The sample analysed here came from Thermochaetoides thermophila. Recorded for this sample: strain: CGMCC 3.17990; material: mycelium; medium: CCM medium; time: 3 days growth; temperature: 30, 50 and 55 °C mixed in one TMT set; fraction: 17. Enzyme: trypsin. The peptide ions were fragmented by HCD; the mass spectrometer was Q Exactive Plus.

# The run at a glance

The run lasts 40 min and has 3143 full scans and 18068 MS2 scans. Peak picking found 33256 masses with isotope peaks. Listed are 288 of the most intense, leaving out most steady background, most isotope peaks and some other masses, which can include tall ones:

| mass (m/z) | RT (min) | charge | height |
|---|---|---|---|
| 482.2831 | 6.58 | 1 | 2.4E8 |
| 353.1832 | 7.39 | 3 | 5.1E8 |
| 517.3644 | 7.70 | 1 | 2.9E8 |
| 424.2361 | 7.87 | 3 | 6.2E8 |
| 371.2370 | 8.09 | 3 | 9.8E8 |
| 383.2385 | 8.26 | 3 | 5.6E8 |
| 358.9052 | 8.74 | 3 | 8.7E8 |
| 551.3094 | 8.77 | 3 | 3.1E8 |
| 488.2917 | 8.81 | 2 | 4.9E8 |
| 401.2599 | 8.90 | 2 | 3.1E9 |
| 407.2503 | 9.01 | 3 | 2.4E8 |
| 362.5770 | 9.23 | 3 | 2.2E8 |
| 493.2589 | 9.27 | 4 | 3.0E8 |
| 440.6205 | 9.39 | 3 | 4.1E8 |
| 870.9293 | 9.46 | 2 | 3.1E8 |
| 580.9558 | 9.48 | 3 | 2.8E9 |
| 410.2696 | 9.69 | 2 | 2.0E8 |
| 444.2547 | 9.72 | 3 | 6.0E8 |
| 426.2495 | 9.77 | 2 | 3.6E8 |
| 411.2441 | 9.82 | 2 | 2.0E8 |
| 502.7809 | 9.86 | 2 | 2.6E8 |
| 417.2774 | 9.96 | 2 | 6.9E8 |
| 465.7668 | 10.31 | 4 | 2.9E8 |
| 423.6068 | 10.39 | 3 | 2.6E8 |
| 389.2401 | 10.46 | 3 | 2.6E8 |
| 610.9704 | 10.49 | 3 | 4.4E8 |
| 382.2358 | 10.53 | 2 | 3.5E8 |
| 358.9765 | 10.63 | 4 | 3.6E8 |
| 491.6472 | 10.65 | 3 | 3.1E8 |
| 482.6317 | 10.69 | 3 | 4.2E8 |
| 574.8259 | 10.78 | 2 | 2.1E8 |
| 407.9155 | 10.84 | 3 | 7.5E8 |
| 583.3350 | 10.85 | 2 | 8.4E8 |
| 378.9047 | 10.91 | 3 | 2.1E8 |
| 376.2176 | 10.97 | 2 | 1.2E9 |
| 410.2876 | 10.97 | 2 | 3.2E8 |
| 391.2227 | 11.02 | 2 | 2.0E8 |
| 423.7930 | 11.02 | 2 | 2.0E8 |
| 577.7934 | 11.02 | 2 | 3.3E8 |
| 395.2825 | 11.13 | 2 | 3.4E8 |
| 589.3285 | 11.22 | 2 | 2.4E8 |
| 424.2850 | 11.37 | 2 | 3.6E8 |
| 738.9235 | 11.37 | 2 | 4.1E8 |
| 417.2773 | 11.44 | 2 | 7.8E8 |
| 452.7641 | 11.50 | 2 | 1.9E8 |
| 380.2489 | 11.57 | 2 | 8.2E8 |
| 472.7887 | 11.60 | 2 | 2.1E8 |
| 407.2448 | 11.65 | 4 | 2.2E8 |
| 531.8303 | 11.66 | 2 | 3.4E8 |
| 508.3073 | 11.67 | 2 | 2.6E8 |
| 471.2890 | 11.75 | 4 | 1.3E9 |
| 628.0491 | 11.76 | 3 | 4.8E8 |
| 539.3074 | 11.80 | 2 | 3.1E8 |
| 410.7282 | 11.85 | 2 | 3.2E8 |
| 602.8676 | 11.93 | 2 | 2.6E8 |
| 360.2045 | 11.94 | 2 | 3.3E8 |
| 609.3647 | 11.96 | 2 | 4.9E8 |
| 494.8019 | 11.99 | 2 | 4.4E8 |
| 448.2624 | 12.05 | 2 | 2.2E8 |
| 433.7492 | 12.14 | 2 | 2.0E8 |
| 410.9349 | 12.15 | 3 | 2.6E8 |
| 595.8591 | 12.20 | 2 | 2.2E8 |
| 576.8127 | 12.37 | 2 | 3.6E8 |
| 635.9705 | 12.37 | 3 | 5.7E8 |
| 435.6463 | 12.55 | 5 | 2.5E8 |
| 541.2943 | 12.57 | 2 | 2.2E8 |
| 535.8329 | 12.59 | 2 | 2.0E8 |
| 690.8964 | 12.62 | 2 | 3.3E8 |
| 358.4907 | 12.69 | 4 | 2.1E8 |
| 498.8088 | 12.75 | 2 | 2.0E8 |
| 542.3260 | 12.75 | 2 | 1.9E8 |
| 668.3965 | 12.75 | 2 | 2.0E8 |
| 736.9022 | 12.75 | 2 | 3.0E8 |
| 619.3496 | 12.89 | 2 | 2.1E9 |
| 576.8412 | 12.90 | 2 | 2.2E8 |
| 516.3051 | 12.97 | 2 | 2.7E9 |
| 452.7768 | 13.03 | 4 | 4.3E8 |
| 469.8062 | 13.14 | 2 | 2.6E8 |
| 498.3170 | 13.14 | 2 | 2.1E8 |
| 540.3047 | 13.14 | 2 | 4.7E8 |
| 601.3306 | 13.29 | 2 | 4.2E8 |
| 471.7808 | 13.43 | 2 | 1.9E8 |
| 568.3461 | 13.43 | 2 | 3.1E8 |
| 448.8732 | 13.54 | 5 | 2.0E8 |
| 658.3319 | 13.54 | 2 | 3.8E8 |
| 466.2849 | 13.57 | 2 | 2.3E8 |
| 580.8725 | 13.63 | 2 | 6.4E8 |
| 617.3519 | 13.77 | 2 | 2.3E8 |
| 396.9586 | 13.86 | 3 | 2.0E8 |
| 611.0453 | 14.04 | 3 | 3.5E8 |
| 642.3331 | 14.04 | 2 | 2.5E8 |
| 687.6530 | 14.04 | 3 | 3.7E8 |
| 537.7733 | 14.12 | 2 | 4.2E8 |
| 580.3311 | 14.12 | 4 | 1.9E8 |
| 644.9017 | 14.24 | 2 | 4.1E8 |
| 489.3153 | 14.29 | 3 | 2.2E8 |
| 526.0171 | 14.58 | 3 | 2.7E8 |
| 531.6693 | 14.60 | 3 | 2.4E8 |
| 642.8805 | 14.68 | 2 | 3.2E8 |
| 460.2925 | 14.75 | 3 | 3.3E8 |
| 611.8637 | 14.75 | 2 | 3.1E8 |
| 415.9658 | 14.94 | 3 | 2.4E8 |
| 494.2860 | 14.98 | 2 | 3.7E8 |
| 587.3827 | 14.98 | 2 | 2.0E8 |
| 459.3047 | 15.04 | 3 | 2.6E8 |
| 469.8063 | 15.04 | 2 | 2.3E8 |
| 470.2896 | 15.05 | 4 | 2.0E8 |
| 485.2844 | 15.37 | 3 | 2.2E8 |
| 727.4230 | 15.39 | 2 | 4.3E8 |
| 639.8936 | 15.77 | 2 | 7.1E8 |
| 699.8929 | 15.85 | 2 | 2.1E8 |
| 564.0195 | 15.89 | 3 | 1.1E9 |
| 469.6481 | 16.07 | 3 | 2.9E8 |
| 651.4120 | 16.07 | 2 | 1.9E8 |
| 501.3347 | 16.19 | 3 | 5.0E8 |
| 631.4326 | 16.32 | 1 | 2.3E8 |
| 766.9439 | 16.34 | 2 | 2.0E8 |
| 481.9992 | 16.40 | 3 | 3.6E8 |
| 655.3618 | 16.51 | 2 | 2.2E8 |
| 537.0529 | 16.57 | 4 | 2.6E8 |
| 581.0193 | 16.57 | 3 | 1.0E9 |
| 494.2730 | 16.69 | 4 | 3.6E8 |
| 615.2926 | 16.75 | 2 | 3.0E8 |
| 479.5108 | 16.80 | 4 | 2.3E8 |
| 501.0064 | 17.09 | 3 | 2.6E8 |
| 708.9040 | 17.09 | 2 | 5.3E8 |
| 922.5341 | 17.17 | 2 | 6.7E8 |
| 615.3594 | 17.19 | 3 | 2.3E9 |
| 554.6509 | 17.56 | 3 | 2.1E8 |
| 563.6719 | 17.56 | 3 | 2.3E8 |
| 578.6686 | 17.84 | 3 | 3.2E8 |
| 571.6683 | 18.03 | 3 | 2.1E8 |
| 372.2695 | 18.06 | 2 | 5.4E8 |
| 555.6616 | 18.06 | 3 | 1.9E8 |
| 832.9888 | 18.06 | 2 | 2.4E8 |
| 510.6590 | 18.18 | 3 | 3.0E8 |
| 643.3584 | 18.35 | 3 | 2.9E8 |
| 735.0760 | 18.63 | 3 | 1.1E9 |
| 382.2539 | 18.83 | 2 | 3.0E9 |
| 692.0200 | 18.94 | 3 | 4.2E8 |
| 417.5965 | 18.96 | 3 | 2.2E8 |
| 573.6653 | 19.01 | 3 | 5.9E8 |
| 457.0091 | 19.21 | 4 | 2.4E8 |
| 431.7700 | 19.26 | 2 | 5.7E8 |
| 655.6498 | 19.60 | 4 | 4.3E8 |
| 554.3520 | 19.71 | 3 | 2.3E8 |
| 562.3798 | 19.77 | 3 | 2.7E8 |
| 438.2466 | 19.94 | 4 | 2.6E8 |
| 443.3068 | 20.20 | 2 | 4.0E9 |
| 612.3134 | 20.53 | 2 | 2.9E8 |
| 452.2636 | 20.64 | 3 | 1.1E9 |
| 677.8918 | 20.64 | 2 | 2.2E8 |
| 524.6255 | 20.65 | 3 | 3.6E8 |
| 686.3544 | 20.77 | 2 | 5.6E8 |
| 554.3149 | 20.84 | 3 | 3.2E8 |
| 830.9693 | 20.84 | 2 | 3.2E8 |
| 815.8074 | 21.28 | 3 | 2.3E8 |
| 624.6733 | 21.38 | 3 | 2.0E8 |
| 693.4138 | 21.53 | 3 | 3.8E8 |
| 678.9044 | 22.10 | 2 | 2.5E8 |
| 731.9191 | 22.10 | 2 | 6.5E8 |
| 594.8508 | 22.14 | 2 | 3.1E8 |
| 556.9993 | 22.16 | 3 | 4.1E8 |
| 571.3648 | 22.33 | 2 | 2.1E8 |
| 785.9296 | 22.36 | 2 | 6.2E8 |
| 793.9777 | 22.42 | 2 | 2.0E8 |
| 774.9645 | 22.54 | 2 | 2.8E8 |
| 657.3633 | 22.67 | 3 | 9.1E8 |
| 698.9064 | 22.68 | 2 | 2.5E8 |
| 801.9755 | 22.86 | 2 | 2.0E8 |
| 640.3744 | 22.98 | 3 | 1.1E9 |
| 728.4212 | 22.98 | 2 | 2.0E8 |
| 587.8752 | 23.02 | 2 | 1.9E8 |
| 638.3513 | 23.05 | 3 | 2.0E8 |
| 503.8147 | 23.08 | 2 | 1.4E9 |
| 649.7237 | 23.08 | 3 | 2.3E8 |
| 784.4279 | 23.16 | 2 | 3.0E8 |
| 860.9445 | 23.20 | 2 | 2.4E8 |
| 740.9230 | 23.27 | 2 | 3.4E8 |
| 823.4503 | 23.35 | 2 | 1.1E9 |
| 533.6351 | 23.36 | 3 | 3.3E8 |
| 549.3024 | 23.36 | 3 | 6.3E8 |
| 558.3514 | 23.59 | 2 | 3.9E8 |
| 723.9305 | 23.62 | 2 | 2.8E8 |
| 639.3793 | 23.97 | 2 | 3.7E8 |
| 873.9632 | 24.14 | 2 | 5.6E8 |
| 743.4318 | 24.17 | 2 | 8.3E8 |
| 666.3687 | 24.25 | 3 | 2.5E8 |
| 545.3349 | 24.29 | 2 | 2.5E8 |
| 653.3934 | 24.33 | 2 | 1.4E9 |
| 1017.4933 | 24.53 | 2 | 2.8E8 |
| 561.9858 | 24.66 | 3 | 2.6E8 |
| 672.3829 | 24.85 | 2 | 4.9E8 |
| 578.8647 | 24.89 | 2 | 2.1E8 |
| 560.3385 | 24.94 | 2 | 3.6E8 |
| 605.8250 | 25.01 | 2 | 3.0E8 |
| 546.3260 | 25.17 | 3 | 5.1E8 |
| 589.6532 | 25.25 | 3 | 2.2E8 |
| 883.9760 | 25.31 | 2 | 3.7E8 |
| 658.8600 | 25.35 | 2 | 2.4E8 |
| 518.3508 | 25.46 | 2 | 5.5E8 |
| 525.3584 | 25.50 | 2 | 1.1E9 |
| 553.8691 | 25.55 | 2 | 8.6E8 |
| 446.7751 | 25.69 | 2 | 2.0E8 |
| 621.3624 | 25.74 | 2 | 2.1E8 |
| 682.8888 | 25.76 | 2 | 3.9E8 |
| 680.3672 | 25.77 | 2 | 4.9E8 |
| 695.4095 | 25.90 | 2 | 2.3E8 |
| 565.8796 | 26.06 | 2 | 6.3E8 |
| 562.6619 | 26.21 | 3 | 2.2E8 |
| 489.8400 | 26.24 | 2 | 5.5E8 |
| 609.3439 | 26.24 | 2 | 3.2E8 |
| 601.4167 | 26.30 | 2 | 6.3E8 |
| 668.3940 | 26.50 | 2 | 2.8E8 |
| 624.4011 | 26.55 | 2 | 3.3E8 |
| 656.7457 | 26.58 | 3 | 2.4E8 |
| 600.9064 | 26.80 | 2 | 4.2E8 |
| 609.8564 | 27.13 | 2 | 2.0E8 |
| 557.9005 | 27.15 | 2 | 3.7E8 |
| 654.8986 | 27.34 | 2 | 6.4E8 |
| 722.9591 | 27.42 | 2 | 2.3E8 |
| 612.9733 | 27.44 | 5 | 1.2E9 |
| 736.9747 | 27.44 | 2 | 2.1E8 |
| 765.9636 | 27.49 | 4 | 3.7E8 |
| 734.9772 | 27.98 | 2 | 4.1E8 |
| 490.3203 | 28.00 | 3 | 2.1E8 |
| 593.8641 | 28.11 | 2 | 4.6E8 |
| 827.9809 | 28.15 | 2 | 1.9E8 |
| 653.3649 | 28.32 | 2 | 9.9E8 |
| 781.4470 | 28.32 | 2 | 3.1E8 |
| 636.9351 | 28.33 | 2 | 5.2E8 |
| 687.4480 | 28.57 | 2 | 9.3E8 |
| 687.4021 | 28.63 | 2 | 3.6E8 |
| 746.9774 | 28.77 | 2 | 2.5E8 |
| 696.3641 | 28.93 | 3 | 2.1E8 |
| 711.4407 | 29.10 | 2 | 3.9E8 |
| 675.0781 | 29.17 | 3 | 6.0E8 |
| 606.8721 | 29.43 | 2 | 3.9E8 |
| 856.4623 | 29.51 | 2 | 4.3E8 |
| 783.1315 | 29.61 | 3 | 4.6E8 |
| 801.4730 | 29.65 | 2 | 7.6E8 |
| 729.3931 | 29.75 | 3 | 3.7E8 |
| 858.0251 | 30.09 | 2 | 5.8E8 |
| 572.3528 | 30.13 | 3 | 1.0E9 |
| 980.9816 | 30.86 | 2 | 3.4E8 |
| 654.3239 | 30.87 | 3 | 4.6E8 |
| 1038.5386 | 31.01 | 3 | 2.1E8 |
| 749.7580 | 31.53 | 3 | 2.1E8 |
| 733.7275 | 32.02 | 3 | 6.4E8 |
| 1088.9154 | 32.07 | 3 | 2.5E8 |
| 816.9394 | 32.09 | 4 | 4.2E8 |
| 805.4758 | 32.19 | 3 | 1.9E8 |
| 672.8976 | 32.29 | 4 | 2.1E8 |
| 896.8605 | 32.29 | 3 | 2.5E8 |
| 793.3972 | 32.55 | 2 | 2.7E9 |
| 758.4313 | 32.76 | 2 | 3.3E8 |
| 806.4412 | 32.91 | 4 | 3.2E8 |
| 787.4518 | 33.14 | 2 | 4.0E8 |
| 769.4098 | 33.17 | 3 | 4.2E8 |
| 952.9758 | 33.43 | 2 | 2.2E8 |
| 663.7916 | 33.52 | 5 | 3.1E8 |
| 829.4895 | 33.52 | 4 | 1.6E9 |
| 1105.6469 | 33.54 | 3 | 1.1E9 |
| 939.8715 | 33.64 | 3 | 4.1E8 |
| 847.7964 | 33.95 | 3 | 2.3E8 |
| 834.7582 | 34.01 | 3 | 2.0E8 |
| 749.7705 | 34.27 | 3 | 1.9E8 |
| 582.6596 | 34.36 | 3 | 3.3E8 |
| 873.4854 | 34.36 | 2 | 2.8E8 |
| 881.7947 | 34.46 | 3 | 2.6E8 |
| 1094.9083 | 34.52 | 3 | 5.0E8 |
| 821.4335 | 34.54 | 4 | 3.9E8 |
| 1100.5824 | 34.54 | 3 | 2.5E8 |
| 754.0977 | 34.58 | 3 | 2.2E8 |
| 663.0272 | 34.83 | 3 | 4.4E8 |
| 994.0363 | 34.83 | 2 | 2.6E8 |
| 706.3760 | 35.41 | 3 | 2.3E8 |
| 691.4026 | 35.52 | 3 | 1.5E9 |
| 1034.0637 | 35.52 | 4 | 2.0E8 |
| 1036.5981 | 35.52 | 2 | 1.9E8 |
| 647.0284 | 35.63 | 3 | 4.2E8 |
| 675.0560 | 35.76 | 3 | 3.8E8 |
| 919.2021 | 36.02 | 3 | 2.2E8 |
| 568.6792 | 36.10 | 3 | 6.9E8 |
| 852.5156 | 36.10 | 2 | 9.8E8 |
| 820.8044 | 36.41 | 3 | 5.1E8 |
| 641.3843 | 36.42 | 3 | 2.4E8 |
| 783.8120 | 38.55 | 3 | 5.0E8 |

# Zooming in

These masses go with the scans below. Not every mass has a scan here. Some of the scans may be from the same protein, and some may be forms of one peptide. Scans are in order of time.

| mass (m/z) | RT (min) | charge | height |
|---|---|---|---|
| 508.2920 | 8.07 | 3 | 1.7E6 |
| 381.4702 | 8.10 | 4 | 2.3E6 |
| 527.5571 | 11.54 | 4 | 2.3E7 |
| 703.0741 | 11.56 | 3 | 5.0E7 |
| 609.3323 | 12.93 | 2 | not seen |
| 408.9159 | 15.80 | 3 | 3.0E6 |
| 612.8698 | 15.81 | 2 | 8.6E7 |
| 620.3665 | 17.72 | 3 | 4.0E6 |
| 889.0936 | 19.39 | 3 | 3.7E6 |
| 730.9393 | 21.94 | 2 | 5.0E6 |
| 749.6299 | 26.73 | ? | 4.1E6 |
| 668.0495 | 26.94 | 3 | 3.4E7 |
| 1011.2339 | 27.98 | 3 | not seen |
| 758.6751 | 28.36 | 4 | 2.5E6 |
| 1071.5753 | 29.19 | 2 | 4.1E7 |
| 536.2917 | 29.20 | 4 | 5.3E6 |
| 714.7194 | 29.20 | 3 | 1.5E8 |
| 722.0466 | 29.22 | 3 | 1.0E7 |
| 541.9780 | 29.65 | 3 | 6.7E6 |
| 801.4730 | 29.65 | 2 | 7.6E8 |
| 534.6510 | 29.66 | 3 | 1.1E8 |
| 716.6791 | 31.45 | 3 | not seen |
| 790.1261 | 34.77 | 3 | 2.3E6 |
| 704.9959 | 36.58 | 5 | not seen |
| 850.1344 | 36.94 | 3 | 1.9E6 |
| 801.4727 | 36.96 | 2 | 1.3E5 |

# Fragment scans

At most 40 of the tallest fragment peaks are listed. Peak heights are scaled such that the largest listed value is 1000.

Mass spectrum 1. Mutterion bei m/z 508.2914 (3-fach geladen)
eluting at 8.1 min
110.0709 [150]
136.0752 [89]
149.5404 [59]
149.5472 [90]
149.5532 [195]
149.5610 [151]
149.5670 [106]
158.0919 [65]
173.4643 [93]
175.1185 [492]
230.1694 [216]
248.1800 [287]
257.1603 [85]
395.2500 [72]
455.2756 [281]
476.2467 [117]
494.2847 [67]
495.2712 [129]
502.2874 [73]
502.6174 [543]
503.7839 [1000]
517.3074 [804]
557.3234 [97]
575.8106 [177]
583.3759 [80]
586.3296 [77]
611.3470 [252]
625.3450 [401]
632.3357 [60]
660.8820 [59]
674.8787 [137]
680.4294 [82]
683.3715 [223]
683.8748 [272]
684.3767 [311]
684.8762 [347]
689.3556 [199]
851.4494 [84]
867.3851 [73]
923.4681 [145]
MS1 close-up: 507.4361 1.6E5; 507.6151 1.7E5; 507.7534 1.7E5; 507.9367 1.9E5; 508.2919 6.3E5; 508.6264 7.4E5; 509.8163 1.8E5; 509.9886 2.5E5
Peptide call: [+229.1629]-ITRPHGN[+0.9840]SGVVR
Posterior probability: 99%
Source protein: 60S ribosomal protein l33-like protein (CTHT_0057640, G0SCL3, Chaetomium thermophilum)
Labelled peaks:
mz,ion
110.0709,imm(H)
158.0919,y1-NH3
175.1185,y1
230.1694,whole tag
257.1603,y2-NH3
495.2712,b7-NH3 2+
502.2874,precursor-H2O 3+
502.6174,precursor-NH3 3+
503.7839,b7 2+
517.3074,y5
575.8106,b9 2+
583.3759,b3-NH3
625.3450,b10 2+
632.3357,y6
674.8787,b11 2+
680.4294,b4-NH3
689.3556,y7
923.4681,y9

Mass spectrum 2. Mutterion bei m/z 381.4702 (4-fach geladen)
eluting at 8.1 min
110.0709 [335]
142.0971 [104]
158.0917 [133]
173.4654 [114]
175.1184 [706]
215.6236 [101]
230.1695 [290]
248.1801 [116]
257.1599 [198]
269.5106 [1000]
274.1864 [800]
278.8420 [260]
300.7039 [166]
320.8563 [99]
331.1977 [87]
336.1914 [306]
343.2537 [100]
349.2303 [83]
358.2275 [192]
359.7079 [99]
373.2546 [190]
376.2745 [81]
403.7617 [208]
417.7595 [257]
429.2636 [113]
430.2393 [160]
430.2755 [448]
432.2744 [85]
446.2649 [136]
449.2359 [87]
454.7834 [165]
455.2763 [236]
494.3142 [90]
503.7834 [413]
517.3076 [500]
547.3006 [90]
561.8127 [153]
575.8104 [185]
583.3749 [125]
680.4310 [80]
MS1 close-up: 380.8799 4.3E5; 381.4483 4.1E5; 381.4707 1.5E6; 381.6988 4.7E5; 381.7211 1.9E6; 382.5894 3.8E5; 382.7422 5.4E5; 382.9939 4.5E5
Same neutral mass as scan 1, at another charge and at about the same time. Recurring here: that scan's b7 2+, b9 2+, y1 and y5.
Peptide call: [+229.1629]-ITRPHGN[+0.9840]SGVVR
Posterior probability: 99%
Source protein: 60S ribosomal protein l33-like protein (CTHT_0057640, G0SCL3, Chaetomium thermophilum)
Labelled peaks:
mz,ion
110.0709,imm(H)
158.0917,y1-NH3
175.1184,y1
230.1695,whole tag
257.1599,y2-NH3
274.1864,y2
278.8420,b5 3+
300.7039,b3 2+
336.1914,b7 3+
343.2537,b1
349.2303,b4 2+
373.2546,y3
417.7595,b5 2+
430.2755,y4
503.7834,b7 2+
517.3076,y5
547.3006,b8 2+
575.8104,b9 2+
583.3749,b3-NH3
680.4310,b4-NH3

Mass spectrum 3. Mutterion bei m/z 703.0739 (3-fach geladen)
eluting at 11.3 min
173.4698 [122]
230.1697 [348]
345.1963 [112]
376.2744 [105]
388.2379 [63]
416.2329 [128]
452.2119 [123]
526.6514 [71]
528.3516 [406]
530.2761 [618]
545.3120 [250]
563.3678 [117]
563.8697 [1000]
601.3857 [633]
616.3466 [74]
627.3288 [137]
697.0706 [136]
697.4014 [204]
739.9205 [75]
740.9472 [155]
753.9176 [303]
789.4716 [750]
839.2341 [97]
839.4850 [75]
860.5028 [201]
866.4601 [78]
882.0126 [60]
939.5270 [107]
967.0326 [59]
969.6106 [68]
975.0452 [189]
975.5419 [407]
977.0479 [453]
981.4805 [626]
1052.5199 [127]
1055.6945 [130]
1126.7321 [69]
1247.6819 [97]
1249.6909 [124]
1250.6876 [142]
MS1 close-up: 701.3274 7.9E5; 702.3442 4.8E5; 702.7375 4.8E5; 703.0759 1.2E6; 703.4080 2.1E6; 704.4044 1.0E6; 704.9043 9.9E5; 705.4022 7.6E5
Peptide call: [+229.1629]-DANPPAADAPK[+229.1629]PGAK[+229.1629]
Posterior probability: 99%
Source protein: Elongation factor 1-alpha (CTHT_0042620, G0SAK6, Chaetomium thermophilum)
Labelled peaks:
mz,ion
230.1697,whole tag
345.1963,b1
376.2744,y1
388.2379,a2
416.2329,b2
452.2119,internal PPAAD
526.6514,y12 3+
528.3516,y6 2+
530.2761,b3
563.8697,y7 2+
601.3857,y4
627.3288,b4
697.0706,precursor-H2O 3+
697.4014,precursor-NH3 3+
740.9472,y11 2+
753.9176,b11 2+
789.4716,y12 2+
866.4601,b7
882.0126,y14 2+
981.4805,b8
1052.5199,b9
1055.6945,y6
1126.7321,y7

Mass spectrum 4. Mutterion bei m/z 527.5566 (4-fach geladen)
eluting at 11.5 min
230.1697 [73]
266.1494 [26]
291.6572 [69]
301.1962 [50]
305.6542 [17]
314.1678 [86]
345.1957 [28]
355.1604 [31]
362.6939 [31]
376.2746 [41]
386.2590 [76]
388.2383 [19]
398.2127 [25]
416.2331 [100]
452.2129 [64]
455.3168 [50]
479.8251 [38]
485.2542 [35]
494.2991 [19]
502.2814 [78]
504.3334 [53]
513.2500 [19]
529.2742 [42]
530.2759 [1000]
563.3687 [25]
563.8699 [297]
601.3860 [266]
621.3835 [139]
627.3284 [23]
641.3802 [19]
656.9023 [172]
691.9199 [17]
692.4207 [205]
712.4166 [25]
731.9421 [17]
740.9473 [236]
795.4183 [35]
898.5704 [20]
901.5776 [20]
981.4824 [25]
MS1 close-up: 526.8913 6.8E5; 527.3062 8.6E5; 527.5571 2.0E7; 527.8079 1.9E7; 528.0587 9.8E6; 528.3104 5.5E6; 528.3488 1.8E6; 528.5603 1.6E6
The same neutral mass as scan 3, in a different charge state and at about the same time. Shared peaks include scan 3's b2, b3, b4, b8, y1, y4, y7 2+ and y11 2+.
Peptide call: [+229.1629]-DANPPAADAPK[+229.1629]PGAK[+229.1629]
Posterior probability: 99%
Source protein: Elongation factor 1-alpha (CTHT_0042620, G0SAK6, Chaetomium thermophilum)
Labelled peaks:
mz,ion
230.1697,whole tag
266.1494,internal PPA
301.1962,y4 2+
345.1957,b1
355.1604,internal PAAD
376.2746,y1
388.2383,a2
416.2331,b2
452.2129,internal PPAAD
455.3168,internal PK[+229.1629]
479.8251,y5 2+
494.2991,y11 3+
502.2814,a3
504.3334,y3
513.2500,b3-NH3
530.2759,b3
563.8699,y7 2+
601.3860,y4
621.3835,y8 2+
627.3284,b4
641.3802,internal DAPK[+229.1629]
656.9023,y9 2+
692.4207,y10 2+
731.9421,y11-H2O 2+
740.9473,y11 2+
795.4183,b6
981.4824,b8

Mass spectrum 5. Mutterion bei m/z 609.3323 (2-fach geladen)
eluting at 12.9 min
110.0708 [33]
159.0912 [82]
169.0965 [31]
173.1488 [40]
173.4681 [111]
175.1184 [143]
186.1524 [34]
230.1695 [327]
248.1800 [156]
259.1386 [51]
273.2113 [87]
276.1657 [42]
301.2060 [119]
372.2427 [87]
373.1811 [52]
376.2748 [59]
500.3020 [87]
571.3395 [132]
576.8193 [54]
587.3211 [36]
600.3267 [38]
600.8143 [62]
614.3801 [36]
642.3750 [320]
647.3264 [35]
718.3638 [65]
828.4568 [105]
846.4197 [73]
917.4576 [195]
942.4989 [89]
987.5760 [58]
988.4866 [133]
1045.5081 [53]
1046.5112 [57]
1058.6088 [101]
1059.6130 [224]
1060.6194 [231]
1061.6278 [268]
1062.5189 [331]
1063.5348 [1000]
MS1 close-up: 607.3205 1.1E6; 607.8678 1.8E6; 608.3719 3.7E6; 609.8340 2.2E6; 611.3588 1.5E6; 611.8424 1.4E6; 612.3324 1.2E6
Peptide call: [+229.1629]-AAQAAWNTR
Posterior probability: 99%
Source protein: DUF1348-domain-containing protein (CTHT_0014350, G0S1P6, Chaetomium thermophilum)
Labelled peaks:
mz,ion
159.0912,imm(W)
175.1184,y1
230.1695,whole tag
259.1386,y2-NH3
273.2113,a1
276.1657,y2
301.2060,b1
372.2427,b2
373.1811,y3-NH3
500.3020,b3
571.3395,b4
600.3267,precursor-H2O 2+
600.8143,precursor-NH3 2+
614.3801,a5
642.3750,b5
647.3264,y5
718.3638,y6
828.4568,b6
846.4197,y7
917.4576,y8
942.4989,b7

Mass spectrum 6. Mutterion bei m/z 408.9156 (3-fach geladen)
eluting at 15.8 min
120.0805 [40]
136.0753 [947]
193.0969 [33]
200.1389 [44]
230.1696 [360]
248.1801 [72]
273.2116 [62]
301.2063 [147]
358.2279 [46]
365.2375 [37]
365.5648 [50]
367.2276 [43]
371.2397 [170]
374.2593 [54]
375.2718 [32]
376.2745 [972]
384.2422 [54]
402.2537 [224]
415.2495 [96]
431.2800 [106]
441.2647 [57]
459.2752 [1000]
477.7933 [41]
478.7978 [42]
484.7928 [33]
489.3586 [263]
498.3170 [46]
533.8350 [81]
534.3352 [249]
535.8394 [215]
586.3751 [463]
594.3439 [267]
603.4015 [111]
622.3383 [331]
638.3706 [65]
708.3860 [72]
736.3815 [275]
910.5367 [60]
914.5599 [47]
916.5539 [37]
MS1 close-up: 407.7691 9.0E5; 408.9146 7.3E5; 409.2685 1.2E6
Peptide call: [+229.1629]-ATGYNLK[+229.1629]
Posterior probability: 98%
Source protein: Elongation factor 1-alpha (CTHT_0042620, G0SAK6, Chaetomium thermophilum)
Labelled peaks:
mz,ion
136.0753,imm(Y)
230.1696,whole tag
273.2116,a1
301.2063,b1
374.2593,a2
376.2745,y1
384.2422,b2-H2O
402.2537,b2
431.2800,a3
441.2647,b3-H2O
459.2752,b3
489.3586,y2
586.3751,y3-NH3
594.3439,a4
603.4015,y3
622.3383,b4
708.3860,a5
736.3815,b5

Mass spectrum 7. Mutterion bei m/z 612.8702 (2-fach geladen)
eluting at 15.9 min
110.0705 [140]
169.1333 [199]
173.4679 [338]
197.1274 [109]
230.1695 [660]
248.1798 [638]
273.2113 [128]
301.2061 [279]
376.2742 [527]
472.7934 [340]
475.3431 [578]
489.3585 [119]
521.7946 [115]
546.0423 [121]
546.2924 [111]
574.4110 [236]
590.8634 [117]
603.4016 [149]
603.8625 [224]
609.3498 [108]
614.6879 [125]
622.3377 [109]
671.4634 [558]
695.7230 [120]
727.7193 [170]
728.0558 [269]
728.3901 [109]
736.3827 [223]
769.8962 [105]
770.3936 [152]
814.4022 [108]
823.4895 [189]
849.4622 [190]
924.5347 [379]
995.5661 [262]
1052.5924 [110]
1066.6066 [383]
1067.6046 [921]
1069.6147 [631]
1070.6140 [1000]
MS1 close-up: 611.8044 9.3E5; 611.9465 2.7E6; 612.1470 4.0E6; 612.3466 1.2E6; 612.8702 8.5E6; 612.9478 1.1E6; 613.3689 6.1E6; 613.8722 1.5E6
Same neutral mass as scan 6, in a different charge state and at about the same time. Shared peaks include that scan's b1, b4, b5, y1, y2 and y3.
Peptide call: [+229.1629]-ATGYNLK[+229.1629]
Posterior probability: 99%
Source protein: Elongation factor 1-alpha (CTHT_0042620, G0SAK6, Chaetomium thermophilum)
Labelled peaks:
mz,ion
230.1695,whole tag
273.2113,a1
301.2061,b1
376.2742,y1
489.3585,y2
603.4016,y3
603.8625,precursor-H2O 2+
622.3377,b4
736.3827,b5
823.4895,y5
849.4622,b6
924.5347,y6

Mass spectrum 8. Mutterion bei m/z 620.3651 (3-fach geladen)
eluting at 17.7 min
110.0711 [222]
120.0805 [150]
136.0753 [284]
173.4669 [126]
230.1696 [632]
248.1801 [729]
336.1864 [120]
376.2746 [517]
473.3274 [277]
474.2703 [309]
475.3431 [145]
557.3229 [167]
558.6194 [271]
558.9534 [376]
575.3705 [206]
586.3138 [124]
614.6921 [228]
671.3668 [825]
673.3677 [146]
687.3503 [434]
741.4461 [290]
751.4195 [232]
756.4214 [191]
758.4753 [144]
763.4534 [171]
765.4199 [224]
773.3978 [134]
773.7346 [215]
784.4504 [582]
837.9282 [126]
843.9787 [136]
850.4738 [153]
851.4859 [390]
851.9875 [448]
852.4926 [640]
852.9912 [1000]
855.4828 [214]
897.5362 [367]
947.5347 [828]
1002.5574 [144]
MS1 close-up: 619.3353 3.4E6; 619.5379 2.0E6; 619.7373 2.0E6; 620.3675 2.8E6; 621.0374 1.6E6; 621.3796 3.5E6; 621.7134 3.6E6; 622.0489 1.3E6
Peptide call: [+229.1629]-NQNVAVFVPERK[+229.1629]
Posterior probability: 99%
Source protein: Eukaryotic translation initiation factor 2A (CTHT_0017410, G0S2J1, Chaetomium thermophilum)
Labelled peaks:
mz,ion
120.0805,imm(F)
230.1696,whole tag
376.2746,y1
586.3138,b3
614.6921,precursor-NH3 3+
741.4461,y4-NH3
756.4214,b5
758.4753,y4
855.4828,b6
1002.5574,b7

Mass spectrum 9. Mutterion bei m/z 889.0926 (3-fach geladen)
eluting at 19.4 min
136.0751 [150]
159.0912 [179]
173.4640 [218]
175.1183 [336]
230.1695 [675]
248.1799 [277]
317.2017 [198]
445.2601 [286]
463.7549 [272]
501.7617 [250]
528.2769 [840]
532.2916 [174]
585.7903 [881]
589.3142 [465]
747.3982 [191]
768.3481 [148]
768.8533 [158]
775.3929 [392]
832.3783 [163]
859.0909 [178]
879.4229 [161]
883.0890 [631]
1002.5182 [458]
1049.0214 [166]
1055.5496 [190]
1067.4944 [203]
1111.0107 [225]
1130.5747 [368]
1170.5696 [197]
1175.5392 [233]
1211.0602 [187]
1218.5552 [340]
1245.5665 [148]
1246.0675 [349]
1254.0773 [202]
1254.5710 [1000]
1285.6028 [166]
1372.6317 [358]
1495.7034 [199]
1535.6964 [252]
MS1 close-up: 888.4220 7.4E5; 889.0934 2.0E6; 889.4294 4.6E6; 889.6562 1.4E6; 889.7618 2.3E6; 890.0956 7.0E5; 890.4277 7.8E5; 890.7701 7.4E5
Peptide call: [+229.1629]-SQSGWNLQYSDDEK[+229.1629]YC[+57.0215]AR
Posterior probability: 99%
Source protein: Eukaryotic translation initiation factor 2A (CTHT_0017410, G0S2J1, Chaetomium thermophilum)
Labelled peaks:
mz,ion
136.0751,imm(Y)
159.0912,imm(W)
175.1183,y1
230.1695,whole tag
317.2017,b1
445.2601,b2
463.7549,y5 2+
528.2769,y6 2+
532.2916,b3
585.7903,y7 2+
589.3142,b4
747.3982,a5
768.3481,y10 2+
768.8533,y10 2+ 13C
775.3929,b5
832.3783,y11 2+
883.0890,precursor-H2O 3+
1002.5182,b7
1049.0214,b14 2+
1055.5496,y6
1067.4944,y15 2+
1111.0107,y16 2+
1130.5747,b8
1170.5696,y7
1285.6028,y8
1372.6317,y9
1495.7034,b11
1535.6964,y10

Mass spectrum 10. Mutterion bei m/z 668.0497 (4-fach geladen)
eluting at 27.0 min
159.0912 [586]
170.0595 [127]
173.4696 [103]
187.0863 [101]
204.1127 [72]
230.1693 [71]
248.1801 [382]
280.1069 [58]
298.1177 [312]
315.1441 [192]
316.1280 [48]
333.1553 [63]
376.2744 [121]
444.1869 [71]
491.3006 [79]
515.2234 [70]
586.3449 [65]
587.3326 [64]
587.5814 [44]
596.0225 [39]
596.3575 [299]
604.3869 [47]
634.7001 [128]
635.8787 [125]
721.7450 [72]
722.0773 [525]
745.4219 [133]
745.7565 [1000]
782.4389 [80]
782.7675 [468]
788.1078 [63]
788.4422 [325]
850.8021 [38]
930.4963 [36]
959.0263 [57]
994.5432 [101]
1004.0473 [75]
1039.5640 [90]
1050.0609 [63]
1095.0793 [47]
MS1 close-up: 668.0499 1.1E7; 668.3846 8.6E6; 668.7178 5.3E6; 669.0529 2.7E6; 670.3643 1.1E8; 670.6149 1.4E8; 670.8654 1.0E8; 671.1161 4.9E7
Peptide call: unidentified

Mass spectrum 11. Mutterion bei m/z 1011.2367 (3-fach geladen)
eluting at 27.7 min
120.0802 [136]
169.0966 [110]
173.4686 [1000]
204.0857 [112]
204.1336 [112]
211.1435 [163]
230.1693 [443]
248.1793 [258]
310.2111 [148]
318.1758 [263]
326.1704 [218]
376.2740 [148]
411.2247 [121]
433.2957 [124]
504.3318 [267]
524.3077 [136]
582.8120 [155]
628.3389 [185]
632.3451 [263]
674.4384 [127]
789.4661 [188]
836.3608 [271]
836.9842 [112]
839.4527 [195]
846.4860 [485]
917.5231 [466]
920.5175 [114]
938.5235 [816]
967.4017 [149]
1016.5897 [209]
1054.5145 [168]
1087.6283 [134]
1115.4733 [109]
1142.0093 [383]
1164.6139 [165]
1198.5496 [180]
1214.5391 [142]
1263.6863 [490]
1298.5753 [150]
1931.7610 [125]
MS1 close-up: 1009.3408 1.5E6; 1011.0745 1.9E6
Peptide call: not identified

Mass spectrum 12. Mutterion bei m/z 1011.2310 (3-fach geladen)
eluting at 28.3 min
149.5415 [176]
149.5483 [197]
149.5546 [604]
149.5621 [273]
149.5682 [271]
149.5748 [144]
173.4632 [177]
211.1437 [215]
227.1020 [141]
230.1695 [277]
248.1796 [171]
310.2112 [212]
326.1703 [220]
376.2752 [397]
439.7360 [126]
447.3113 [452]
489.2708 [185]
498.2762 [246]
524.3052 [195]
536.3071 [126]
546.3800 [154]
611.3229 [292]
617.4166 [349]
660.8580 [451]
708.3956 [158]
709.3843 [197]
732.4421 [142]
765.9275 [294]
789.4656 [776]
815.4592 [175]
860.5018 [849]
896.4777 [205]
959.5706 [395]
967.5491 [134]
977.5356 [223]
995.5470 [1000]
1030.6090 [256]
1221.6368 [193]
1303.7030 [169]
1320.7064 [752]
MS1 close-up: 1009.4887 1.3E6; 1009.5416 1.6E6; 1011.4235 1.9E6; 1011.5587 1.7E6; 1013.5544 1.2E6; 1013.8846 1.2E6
Peptide call: [+229.1629]-GH[+57.0215]QVSTVPEVPLVVDSAAVAGDAVAK[+229.1629]
Posterior probability: 70%
Source protein: 60S ribosomal protein L4-like protein (CTHT_0061540, G0SFC3, Chaetomium thermophilum), if the peptide is right
Labelled peaks:
mz,ion
211.1437,internal PL
227.1020,internal PE
230.1695,whole tag
310.2112,internal VPL
326.1703,internal VPE
376.2752,y1
439.7360,b6-H2O 2+
447.3113,y2
489.2708,b7-H2O 2+
498.2762,b7 2+
524.3052,internal PLVVD
536.3071,internal PEVPL
546.3800,y3
611.3229,b9 2+
617.4166,y4
660.8580,b10 2+
708.3956,b4
709.3843,b11 2+
732.4421,y5
765.9275,b12 2+
789.4656,y6
815.4592,b13 2+
860.5018,y7
896.4777,b6
959.5706,y8
967.5491,a7
977.5356,b7-H2O
995.5470,b7
1030.6090,y9
1221.6368,b9
1303.7030,y12
1320.7064,b10

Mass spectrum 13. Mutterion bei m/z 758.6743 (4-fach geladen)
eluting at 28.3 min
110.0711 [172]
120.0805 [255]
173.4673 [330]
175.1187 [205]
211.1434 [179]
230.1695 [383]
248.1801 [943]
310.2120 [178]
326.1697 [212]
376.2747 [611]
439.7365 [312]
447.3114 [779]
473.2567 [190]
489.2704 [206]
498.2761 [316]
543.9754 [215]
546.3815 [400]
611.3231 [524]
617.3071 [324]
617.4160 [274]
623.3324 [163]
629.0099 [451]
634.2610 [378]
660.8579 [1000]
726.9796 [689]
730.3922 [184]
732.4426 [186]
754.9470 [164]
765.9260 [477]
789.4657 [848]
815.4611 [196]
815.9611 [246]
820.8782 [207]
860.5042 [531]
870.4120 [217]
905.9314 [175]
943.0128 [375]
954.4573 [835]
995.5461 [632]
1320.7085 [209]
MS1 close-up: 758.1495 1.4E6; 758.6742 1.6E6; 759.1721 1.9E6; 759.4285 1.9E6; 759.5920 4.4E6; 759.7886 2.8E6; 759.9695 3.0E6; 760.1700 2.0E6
Peptide call: [+229.1629]-GH[+57.0215]QVSTVPEVPLVVDSAAVAGDAVAK[+229.1629]
Posterior probability: 35%
Source protein: 60S ribosomal protein L4-like protein (CTHT_0061540, G0SFC3, Chaetomium thermophilum), if the peptide is right
Labelled peaks:
mz,ion
110.0711,imm(H)
211.1434,internal PL
230.1695,whole tag
310.2120,internal VPL
326.1697,internal VPE
376.2747,y1
439.7365,b6-H2O 2+
447.3114,y2
489.2704,b7-H2O 2+
498.2761,b7 2+
546.3815,y3
611.3231,b9 2+
617.4160,y4
660.8579,b10 2+
732.4426,y5
765.9260,b12 2+
789.4657,y6
815.4611,b13 2+
815.9611,b13 2+ 13C
860.5042,y7
995.5461,b7
1320.7085,b10

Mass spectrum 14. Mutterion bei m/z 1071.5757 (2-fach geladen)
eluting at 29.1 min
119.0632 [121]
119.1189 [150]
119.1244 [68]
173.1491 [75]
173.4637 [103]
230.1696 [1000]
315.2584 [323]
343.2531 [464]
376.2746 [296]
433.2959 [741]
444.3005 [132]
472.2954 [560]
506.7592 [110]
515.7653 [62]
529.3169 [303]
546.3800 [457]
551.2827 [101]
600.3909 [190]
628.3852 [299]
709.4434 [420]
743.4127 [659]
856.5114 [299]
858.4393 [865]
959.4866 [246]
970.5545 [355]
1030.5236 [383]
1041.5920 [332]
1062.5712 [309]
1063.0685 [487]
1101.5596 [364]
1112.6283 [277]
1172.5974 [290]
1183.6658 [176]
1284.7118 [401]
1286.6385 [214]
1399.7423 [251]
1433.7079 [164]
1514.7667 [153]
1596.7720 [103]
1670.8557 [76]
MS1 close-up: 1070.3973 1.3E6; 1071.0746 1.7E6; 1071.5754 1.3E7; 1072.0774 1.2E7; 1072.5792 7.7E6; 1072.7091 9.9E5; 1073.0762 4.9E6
Peptide call: [+229.1629]-IEGVDDTAAANFYLGK[+229.1629]
Posterior probability: 99%
Source protein: 60S ribosomal protein l33-like protein (CTHT_0057640, G0SCL3, Chaetomium thermophilum)
Labelled peaks:
mz,ion
230.1696,whole tag
315.2584,a1
343.2531,b1
376.2746,y1
433.2959,y2
444.3005,a2
472.2954,b2
529.3169,b3
546.3800,y3
600.3909,a4
628.3852,b4
709.4434,y4
743.4127,b5
856.5114,y5
858.4393,b6
959.4866,b7
970.5545,y6
1030.5236,b8
1041.5920,y7
1062.5712,precursor-H2O 2+
1063.0685,precursor-NH3 2+
1101.5596,b9
1112.6283,y8
1172.5974,b10
1183.6658,y9
1284.7118,y10
1286.6385,b11
1399.7423,y11
1433.7079,b12
1514.7667,y12
1596.7720,b13
1670.8557,y14

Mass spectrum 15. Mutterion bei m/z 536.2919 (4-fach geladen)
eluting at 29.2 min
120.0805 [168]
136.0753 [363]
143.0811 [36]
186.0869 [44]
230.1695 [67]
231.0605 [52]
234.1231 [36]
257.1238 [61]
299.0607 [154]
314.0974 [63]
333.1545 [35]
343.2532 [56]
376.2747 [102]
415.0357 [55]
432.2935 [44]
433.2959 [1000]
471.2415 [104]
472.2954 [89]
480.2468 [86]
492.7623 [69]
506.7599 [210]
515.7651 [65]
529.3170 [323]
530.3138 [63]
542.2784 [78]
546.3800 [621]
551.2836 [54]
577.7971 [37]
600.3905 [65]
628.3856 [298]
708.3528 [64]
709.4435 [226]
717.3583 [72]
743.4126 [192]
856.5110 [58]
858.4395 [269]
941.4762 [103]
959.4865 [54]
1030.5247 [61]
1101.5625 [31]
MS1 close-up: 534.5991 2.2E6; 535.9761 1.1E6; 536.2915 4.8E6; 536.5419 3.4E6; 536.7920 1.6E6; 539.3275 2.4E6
Same neutral mass as scan 14, in a different charge state and at about the same time. The peaks in common include scan 14's b7, b8, b9, y1, y2, y3, y4 and y5.
Peptide call: [+229.1629]-IEGVDDTAAANFYLGK[+229.1629]
Posterior probability: 99%
Source protein: 60S ribosomal protein l33-like protein (CTHT_0057640, G0SCL3, Chaetomium thermophilum)
Labelled peaks:
mz,ion
120.0805,imm(F)
136.0753,imm(Y)
143.0811,internal AA
186.0869,internal AN
230.1695,whole tag
231.0605,internal DD
257.1238,internal AAN
333.1545,internal ANF
343.2532,b1
376.2747,y1
433.2959,y2
472.2954,b2
529.3170,b3
546.3800,y3
600.3905,a4
628.3856,b4
709.4435,y4
743.4126,b5
856.5110,y5
858.4395,b6
941.4762,b7-H2O
959.4865,b7
1030.5247,b8
1101.5625,b9

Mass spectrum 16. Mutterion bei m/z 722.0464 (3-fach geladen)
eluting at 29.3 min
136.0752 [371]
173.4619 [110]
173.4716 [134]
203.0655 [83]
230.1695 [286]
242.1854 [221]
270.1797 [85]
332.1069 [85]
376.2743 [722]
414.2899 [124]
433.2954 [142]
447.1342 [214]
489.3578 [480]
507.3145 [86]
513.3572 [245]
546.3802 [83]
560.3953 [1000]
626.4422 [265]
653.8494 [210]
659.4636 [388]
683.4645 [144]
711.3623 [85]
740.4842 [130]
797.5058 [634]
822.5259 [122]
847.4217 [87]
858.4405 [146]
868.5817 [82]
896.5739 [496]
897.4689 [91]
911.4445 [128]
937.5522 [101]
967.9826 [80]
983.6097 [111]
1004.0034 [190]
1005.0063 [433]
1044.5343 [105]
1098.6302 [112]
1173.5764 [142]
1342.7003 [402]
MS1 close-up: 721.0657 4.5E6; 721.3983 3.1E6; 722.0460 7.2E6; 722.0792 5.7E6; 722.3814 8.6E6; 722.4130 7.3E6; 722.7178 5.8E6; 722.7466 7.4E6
Peptide call: unassigned

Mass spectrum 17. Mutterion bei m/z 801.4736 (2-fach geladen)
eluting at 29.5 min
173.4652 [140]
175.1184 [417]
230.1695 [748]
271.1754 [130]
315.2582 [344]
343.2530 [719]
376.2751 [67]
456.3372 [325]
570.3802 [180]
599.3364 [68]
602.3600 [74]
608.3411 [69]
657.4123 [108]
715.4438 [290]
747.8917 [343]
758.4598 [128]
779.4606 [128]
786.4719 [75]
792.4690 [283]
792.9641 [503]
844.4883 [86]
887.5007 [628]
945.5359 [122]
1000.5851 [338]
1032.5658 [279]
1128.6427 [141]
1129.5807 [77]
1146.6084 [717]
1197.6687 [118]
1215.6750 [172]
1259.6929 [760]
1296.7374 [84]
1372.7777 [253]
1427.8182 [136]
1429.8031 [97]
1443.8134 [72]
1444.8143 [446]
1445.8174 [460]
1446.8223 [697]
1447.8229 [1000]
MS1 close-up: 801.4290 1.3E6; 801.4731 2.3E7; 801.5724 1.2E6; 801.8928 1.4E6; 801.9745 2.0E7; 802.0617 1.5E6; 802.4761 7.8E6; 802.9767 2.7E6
Peptide call: [+229.1629]-LINSTEIQSVLR
Posterior probability: 99%
Source protein: 60S ribosomal protein L4-like protein (CTHT_0061540, G0SFC3, Chaetomium thermophilum)
Labelled peaks:
mz,ion
175.1184,y1
230.1695,whole tag
271.1754,y2-NH3
315.2582,a1
343.2530,b1
456.3372,b2
570.3802,b3
602.3600,y5
657.4123,b4
715.4438,y6
758.4598,b5
792.4690,precursor-H2O 2+
792.9641,precursor-NH3 2+
844.4883,y7
887.5007,b6
945.5359,y8
1000.5851,b7
1032.5658,y9
1128.6427,b8
1129.5807,y10-NH3
1146.6084,y10
1197.6687,b9-H2O
1215.6750,b9
1259.6929,y11
1296.7374,b10-H2O
1427.8182,b11

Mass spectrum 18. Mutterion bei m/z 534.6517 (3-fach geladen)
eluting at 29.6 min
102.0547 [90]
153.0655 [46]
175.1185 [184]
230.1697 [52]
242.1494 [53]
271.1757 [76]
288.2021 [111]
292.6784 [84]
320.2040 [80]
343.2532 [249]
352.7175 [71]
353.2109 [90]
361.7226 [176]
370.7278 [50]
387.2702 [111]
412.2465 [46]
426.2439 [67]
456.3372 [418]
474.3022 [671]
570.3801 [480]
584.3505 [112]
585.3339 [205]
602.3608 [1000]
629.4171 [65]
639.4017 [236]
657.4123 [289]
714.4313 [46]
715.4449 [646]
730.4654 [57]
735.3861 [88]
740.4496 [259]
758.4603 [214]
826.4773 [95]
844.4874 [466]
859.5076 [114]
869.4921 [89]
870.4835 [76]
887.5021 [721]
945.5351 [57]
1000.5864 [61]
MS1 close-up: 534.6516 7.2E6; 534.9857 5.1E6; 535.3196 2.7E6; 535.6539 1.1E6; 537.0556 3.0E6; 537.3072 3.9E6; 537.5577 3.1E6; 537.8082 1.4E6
The same neutral mass as scan 17, in a different charge state and at about the same time. Shared peaks include that scan's b5, b6, b7, y1, y5, y6, y7 and y8.
Peptide call: [+229.1629]-LINSTEIQSVLR
Posterior probability: 99%
Source protein: 60S ribosomal protein L4-like protein (CTHT_0061540, G0SFC3, Chaetomium thermophilum)
Labelled peaks:
mz,ion
102.0547,imm(E)
175.1185,y1
230.1697,whole tag
242.1494,internal IQ
271.1757,y2-NH3
288.2021,y2
292.6784,y5-H2O 2+
343.2532,b1
387.2702,y3
456.3372,b2
474.3022,y4
570.3801,b3
584.3505,y5-H2O
585.3339,y5-NH3
602.3608,y5
629.4171,a4
639.4017,b4-H2O
657.4123,b4
715.4449,y6
730.4654,a5
740.4496,b5-H2O
758.4603,b5
826.4773,y7-H2O
844.4874,y7
859.5076,a6
869.4921,b6-H2O
870.4835,b6-NH3
887.5021,b6
945.5351,y8
1000.5864,b7

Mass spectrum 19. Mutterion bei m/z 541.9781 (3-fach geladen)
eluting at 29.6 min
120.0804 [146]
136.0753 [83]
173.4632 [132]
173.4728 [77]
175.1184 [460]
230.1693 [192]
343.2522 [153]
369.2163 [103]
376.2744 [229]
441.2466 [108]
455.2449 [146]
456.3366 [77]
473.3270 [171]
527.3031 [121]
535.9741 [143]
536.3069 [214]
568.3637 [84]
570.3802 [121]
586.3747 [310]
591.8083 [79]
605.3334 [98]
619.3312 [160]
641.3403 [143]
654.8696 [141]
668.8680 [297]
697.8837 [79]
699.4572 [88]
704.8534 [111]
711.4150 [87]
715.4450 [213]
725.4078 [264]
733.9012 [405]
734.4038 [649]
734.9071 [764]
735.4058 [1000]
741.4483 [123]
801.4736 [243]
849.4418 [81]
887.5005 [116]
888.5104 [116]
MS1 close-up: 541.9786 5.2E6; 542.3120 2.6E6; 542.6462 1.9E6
Peptide call: [+229.1629]-LINSTEIQSVLR with a sodium ion in place of a proton (+21.982 Da); the site is not settled
Posterior probability: 40%
Source protein: 60S ribosomal protein L4-like protein (CTHT_0061540, G0SFC3, Chaetomium thermophilum), if the peptide is right
Labelled peaks:
mz,ion
175.1184,y1
230.1693,whole tag
343.2522,b1
456.3366,b2
535.9741,precursor-H2O 3+
536.3069,precursor-NH3 3+
570.3802,b3
641.3403,y11 2+
715.4450,y6
849.4418,y7-NH3

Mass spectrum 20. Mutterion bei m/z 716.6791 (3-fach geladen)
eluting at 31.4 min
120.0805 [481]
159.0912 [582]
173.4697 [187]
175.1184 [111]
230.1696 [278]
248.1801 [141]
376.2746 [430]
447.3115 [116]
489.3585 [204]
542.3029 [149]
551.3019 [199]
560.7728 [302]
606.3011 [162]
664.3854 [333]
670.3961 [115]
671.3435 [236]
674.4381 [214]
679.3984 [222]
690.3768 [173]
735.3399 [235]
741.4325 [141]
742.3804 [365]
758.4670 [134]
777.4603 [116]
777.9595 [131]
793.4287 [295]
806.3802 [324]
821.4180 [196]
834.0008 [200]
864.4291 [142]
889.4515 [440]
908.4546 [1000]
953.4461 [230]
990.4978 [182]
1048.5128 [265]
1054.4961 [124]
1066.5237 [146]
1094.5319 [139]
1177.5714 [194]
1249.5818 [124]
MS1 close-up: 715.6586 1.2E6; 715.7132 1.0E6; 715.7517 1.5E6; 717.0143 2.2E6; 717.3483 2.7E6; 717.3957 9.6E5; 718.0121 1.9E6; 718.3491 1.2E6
Peptide call: [+229.1629]-TYGLEDWTFAENGLM[+15.9949]R
Posterior probability: 99%
Source protein: DUF1348-domain-containing protein (CTHT_0014350, G0S1P6, Chaetomium thermophilum)
Labelled peaks:
mz,ion
120.0805,imm(F)
159.0912,imm(W)
175.1184,y1
230.1696,whole tag
542.3029,y5-CH4SO
551.3019,b3
606.3011,y5
664.3854,b4
671.3435,y6-CH4SO
735.3399,y6
742.3804,y7-CH4SO
793.4287,b5
806.3802,y7
889.4515,y8-CH4SO
908.4546,b6
953.4461,y8
990.4978,y9-CH4SO
1054.4961,y9
1094.5319,b7
1177.5714,b8-H2O
Apparently also in the isolation window: [+229.1629]-ANQFMGGNAELLNALK[+229.1629]/3 at m/z 717.07, with y1 376.2746, y2 489.3585, y4 674.4381, b4 690.3768, b5 821.4180, b10 1249.5818

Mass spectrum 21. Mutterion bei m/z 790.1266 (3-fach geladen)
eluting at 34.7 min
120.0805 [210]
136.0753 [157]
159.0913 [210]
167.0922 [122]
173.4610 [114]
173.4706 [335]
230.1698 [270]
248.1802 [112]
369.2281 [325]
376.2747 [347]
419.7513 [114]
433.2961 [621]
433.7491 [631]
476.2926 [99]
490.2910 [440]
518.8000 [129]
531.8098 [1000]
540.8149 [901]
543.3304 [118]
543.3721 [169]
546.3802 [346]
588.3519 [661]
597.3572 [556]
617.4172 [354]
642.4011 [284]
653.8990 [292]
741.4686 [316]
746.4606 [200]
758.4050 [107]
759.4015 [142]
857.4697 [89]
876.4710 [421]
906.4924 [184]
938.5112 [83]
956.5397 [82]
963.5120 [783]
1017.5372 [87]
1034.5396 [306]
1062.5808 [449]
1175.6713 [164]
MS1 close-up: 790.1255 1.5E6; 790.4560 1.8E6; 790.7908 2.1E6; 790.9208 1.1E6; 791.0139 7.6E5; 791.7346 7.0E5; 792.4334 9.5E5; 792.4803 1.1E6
Peptide call: [+229.1629]-SLIH[+57.0215]EITLIVGC[+57.0215]EALGK[+229.1629]
Posterior probability: 90%
Source protein: uracil phosphoribosyltransferase (CTHT_0026710, G0S6M2, Chaetomium thermophilum)
Labelled peaks:
mz,ion
230.1698,whole tag
369.2281,b4 2+
376.2747,y1
433.2961,y2
433.7491,b5 2+
490.2910,b6 2+
531.8098,b7-H2O 2+
540.8149,b7 2+
543.3721,b3
546.3802,y3
588.3519,b8-H2O 2+
597.3572,b8 2+
617.4172,y4
653.8990,b9 2+
746.4606,y5
906.4924,y6
963.5120,y7
1062.5808,y8
1175.6713,y9

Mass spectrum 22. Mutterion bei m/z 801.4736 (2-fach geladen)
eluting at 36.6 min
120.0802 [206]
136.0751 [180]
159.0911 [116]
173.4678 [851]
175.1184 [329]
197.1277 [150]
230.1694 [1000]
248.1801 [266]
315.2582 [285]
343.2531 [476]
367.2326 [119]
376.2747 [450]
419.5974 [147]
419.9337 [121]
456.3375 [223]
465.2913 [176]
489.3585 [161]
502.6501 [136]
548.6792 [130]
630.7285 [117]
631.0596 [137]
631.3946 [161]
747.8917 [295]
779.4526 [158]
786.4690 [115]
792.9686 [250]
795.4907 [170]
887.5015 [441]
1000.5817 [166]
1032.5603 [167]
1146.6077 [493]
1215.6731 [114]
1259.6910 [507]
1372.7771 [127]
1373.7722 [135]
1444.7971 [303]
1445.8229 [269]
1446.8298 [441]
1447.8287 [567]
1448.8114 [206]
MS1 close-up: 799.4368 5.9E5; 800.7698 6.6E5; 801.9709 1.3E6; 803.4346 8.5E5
The same precursor as scan 17, but 7 min later. The peaks in common include that scan's b2, b6, b7, b9, y1, y9, y10 and y11.
Peptide call: [+229.1629]-LINSTEIQSVLR
Posterior probability: 99%
Source protein: 60S ribosomal protein L4-like protein (CTHT_0061540, G0SFC3, Chaetomium thermophilum)
Labelled peaks:
mz,ion
175.1184,y1
230.1694,whole tag
315.2582,a1
343.2531,b1
456.3375,b2
887.5015,b6
1000.5817,b7
1032.5603,y9
1146.6077,y10
1215.6731,b9
1259.6910,y11

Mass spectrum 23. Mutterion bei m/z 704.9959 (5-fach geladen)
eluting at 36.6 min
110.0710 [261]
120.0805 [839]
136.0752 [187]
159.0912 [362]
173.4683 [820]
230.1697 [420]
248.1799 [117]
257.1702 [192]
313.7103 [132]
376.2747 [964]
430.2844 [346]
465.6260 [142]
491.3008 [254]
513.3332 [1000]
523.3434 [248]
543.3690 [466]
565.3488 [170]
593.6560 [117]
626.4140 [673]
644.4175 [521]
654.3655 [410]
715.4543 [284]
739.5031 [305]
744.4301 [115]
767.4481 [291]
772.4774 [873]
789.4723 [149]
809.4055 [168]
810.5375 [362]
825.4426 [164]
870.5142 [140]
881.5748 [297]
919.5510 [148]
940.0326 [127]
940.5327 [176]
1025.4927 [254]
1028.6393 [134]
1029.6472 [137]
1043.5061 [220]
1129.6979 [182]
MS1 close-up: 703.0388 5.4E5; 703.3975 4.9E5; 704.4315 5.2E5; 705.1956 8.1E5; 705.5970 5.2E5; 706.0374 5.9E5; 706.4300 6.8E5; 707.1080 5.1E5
Peptide call: [+229.1629]-SILTAGFNC[+57.0215]VLHVHAAIEEVTFAALLHK[+229.1629] with an M+1 precursor
Posterior probability: 95%
Source protein: Elongation factor 1-alpha (CTHT_0042620, G0SAK6, Chaetomium thermophilum)
Labelled peaks:
mz,ion
110.0710,imm(H)
120.0805,imm(F)
230.1697,whole tag
257.1702,y2 2+
313.7103,y3 2+
376.2747,y1
430.2844,b2
513.3332,y2
543.3690,b3
565.3488,y8 2+
593.6560,b14 3+
626.4140,y3
644.4175,b4
715.4543,b5
739.5031,y4
772.4774,b6
810.5375,y5
881.5748,y6
919.5510,b7
940.0326,y15 2+
940.5327,y15 2+ 13C
1028.6393,y7
1029.6472,y7 13C
1129.6979,y8

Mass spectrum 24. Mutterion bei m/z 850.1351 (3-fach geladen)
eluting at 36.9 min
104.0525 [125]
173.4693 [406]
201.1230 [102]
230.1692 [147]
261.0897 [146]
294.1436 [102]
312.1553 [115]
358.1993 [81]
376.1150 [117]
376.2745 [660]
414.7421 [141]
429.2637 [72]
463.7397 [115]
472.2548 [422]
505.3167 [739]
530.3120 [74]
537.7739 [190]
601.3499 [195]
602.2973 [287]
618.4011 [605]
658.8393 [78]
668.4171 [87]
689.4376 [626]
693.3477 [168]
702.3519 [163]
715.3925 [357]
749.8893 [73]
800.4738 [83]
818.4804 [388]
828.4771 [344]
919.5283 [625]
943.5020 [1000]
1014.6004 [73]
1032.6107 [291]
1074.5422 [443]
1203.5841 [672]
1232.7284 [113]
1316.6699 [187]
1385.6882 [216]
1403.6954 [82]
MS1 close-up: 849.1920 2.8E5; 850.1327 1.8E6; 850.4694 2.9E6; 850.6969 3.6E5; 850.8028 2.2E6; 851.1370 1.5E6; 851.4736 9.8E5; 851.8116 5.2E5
Peptide call: [+229.1629]-AQTANLDMEISLLTEALEK[+229.1629]
Posterior probability: 99%
Source protein: Uncharacterized protein (CTHT_0063270, G0SEC6, Chaetomium thermophilum)
Labelled peaks:
mz,ion
104.0525,imm(M)
201.1230,internal IS
230.1692,whole tag
261.0897,internal ME
376.1150,internal DME
376.2745,y1
429.2637,b2
505.3167,y2
530.3120,b3
601.3499,b4
618.4011,y3
689.4376,y4
715.3925,b5
800.4738,y5-H2O
818.4804,y5
828.4771,b6
919.5283,y6
943.5020,b7
1014.6004,y7-H2O
1032.6107,y7
1074.5422,b8
1203.5841,b9
1232.7284,y9
1316.6699,b10
1385.6882,b11-H2O
1403.6954,b11

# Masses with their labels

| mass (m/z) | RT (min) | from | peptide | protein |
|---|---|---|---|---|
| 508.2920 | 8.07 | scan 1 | [+229.1629]-ITRPHGN[+0.9840]SGVVR | 60S ribosomal protein l33-like protein (G0SCL3) |
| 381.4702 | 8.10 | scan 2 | [+229.1629]-ITRPHGN[+0.9840]SGVVR | 60S ribosomal protein l33-like protein (G0SCL3) |
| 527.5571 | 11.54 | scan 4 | [+229.1629]-DANPPAADAPK[+229.1629]PGAK[+229.1629] | Elongation factor 1-alpha (G0SAK6) |
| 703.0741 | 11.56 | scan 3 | [+229.1629]-DANPPAADAPK[+229.1629]PGAK[+229.1629] | Elongation factor 1-alpha (G0SAK6) |
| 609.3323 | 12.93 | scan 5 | [+229.1629]-AAQAAWNTR | DUF1348-domain-containing protein (G0S1P6) |
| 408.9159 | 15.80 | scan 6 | [+229.1629]-ATGYNLK[+229.1629] | Elongation factor 1-alpha (G0SAK6) |
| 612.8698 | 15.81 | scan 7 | [+229.1629]-ATGYNLK[+229.1629] | Elongation factor 1-alpha (G0SAK6) |
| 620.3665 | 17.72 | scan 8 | [+229.1629]-NQNVAVFVPERK[+229.1629] | Eukaryotic translation initiation factor 2A (G0S2J1) |
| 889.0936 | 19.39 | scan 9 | [+229.1629]-SQSGWNLQYSDDEK[+229.1629]YC[+57.0215]AR | Eukaryotic translation initiation factor 2A (G0S2J1) |
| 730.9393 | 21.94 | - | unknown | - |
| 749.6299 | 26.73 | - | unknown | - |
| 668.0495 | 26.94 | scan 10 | unknown | - |
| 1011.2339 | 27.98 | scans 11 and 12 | [+229.1629]-GH[+57.0215]QVSTVPEVPLVVDSAAVAGDAVAK[+229.1629] (uncertain) | 60S ribosomal protein L4-like protein (G0SFC3), if the peptide is right |
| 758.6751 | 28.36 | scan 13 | [+229.1629]-GH[+57.0215]QVSTVPEVPLVVDSAAVAGDAVAK[+229.1629] (only a guess) | 60S ribosomal protein L4-like protein (G0SFC3), if the peptide is right |
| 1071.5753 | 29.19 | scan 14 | [+229.1629]-IEGVDDTAAANFYLGK[+229.1629] | 60S ribosomal protein l33-like protein (G0SCL3) |
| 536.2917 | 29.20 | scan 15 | [+229.1629]-IEGVDDTAAANFYLGK[+229.1629] | 60S ribosomal protein l33-like protein (G0SCL3) |
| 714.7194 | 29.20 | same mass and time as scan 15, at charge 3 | [+229.1629]-IEGVDDTAAANFYLGK[+229.1629] | 60S ribosomal protein l33-like protein (G0SCL3) |
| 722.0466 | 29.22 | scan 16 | unknown | - |
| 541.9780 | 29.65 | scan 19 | [+229.1629]-LINSTEIQSVLR with a sodium ion in place of a proton (+21.982 Da); the site is not settled (only a guess) | 60S ribosomal protein L4-like protein (G0SFC3), if the peptide is right |
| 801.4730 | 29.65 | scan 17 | [+229.1629]-LINSTEIQSVLR | 60S ribosomal protein L4-like protein (G0SFC3) |
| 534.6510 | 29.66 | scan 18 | [+229.1629]-LINSTEIQSVLR | 60S ribosomal protein L4-like protein (G0SFC3) |
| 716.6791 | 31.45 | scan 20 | [+229.1629]-TYGLEDWTFAENGLM[+15.9949]R | DUF1348-domain-containing protein (G0S1P6) |
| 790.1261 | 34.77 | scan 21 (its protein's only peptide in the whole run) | [+229.1629]-SLIH[+57.0215]EITLIVGC[+57.0215]EALGK[+229.1629] | uracil phosphoribosyltransferase (G0S6M2) (rests on one peptide) |
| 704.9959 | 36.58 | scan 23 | [+229.1629]-SILTAGFNC[+57.0215]VLHVHAAIEEVTFAALLHK[+229.1629] with an M+1 precursor | Elongation factor 1-alpha (G0SAK6) |
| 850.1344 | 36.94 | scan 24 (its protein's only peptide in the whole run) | [+229.1629]-AQTANLDMEISLLTEALEK[+229.1629] | Uncharacterized protein (G0SEC6) (rests on one peptide) |
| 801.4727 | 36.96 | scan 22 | [+229.1629]-LINSTEIQSVLR | 60S ribosomal protein L4-like protein (G0SFC3) |

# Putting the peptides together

- Scans 1, 2, 14 and 15: 2 peptides of 60S ribosomal protein l33-like protein (CTHT_0057640, G0SCL3, Chaetomium thermophilum). These scans cover residues 34-49 and 73-84 of its 109 residues.
- Scans 3, 4, 6, 7 and 23: 3 peptides of Elongation factor 1-alpha (CTHT_0042620, G0SAK6, Chaetomium thermophilum). These scans cover residues 139-153, 462-468 and 622-649 of its 718 residues.
- Scans 5 and 20: 2 peptides of DUF1348-domain-containing protein (CTHT_0014350, G0S1P6, Chaetomium thermophilum). These scans cover residues 22-30 and 104-119 of its 153 residues.
- Scans 8 and 9: 2 peptides of Eukaryotic translation initiation factor 2A (CTHT_0017410, G0S2J1, Chaetomium thermophilum). These scans cover residues 131-148 and 184-195 of its 677 residues.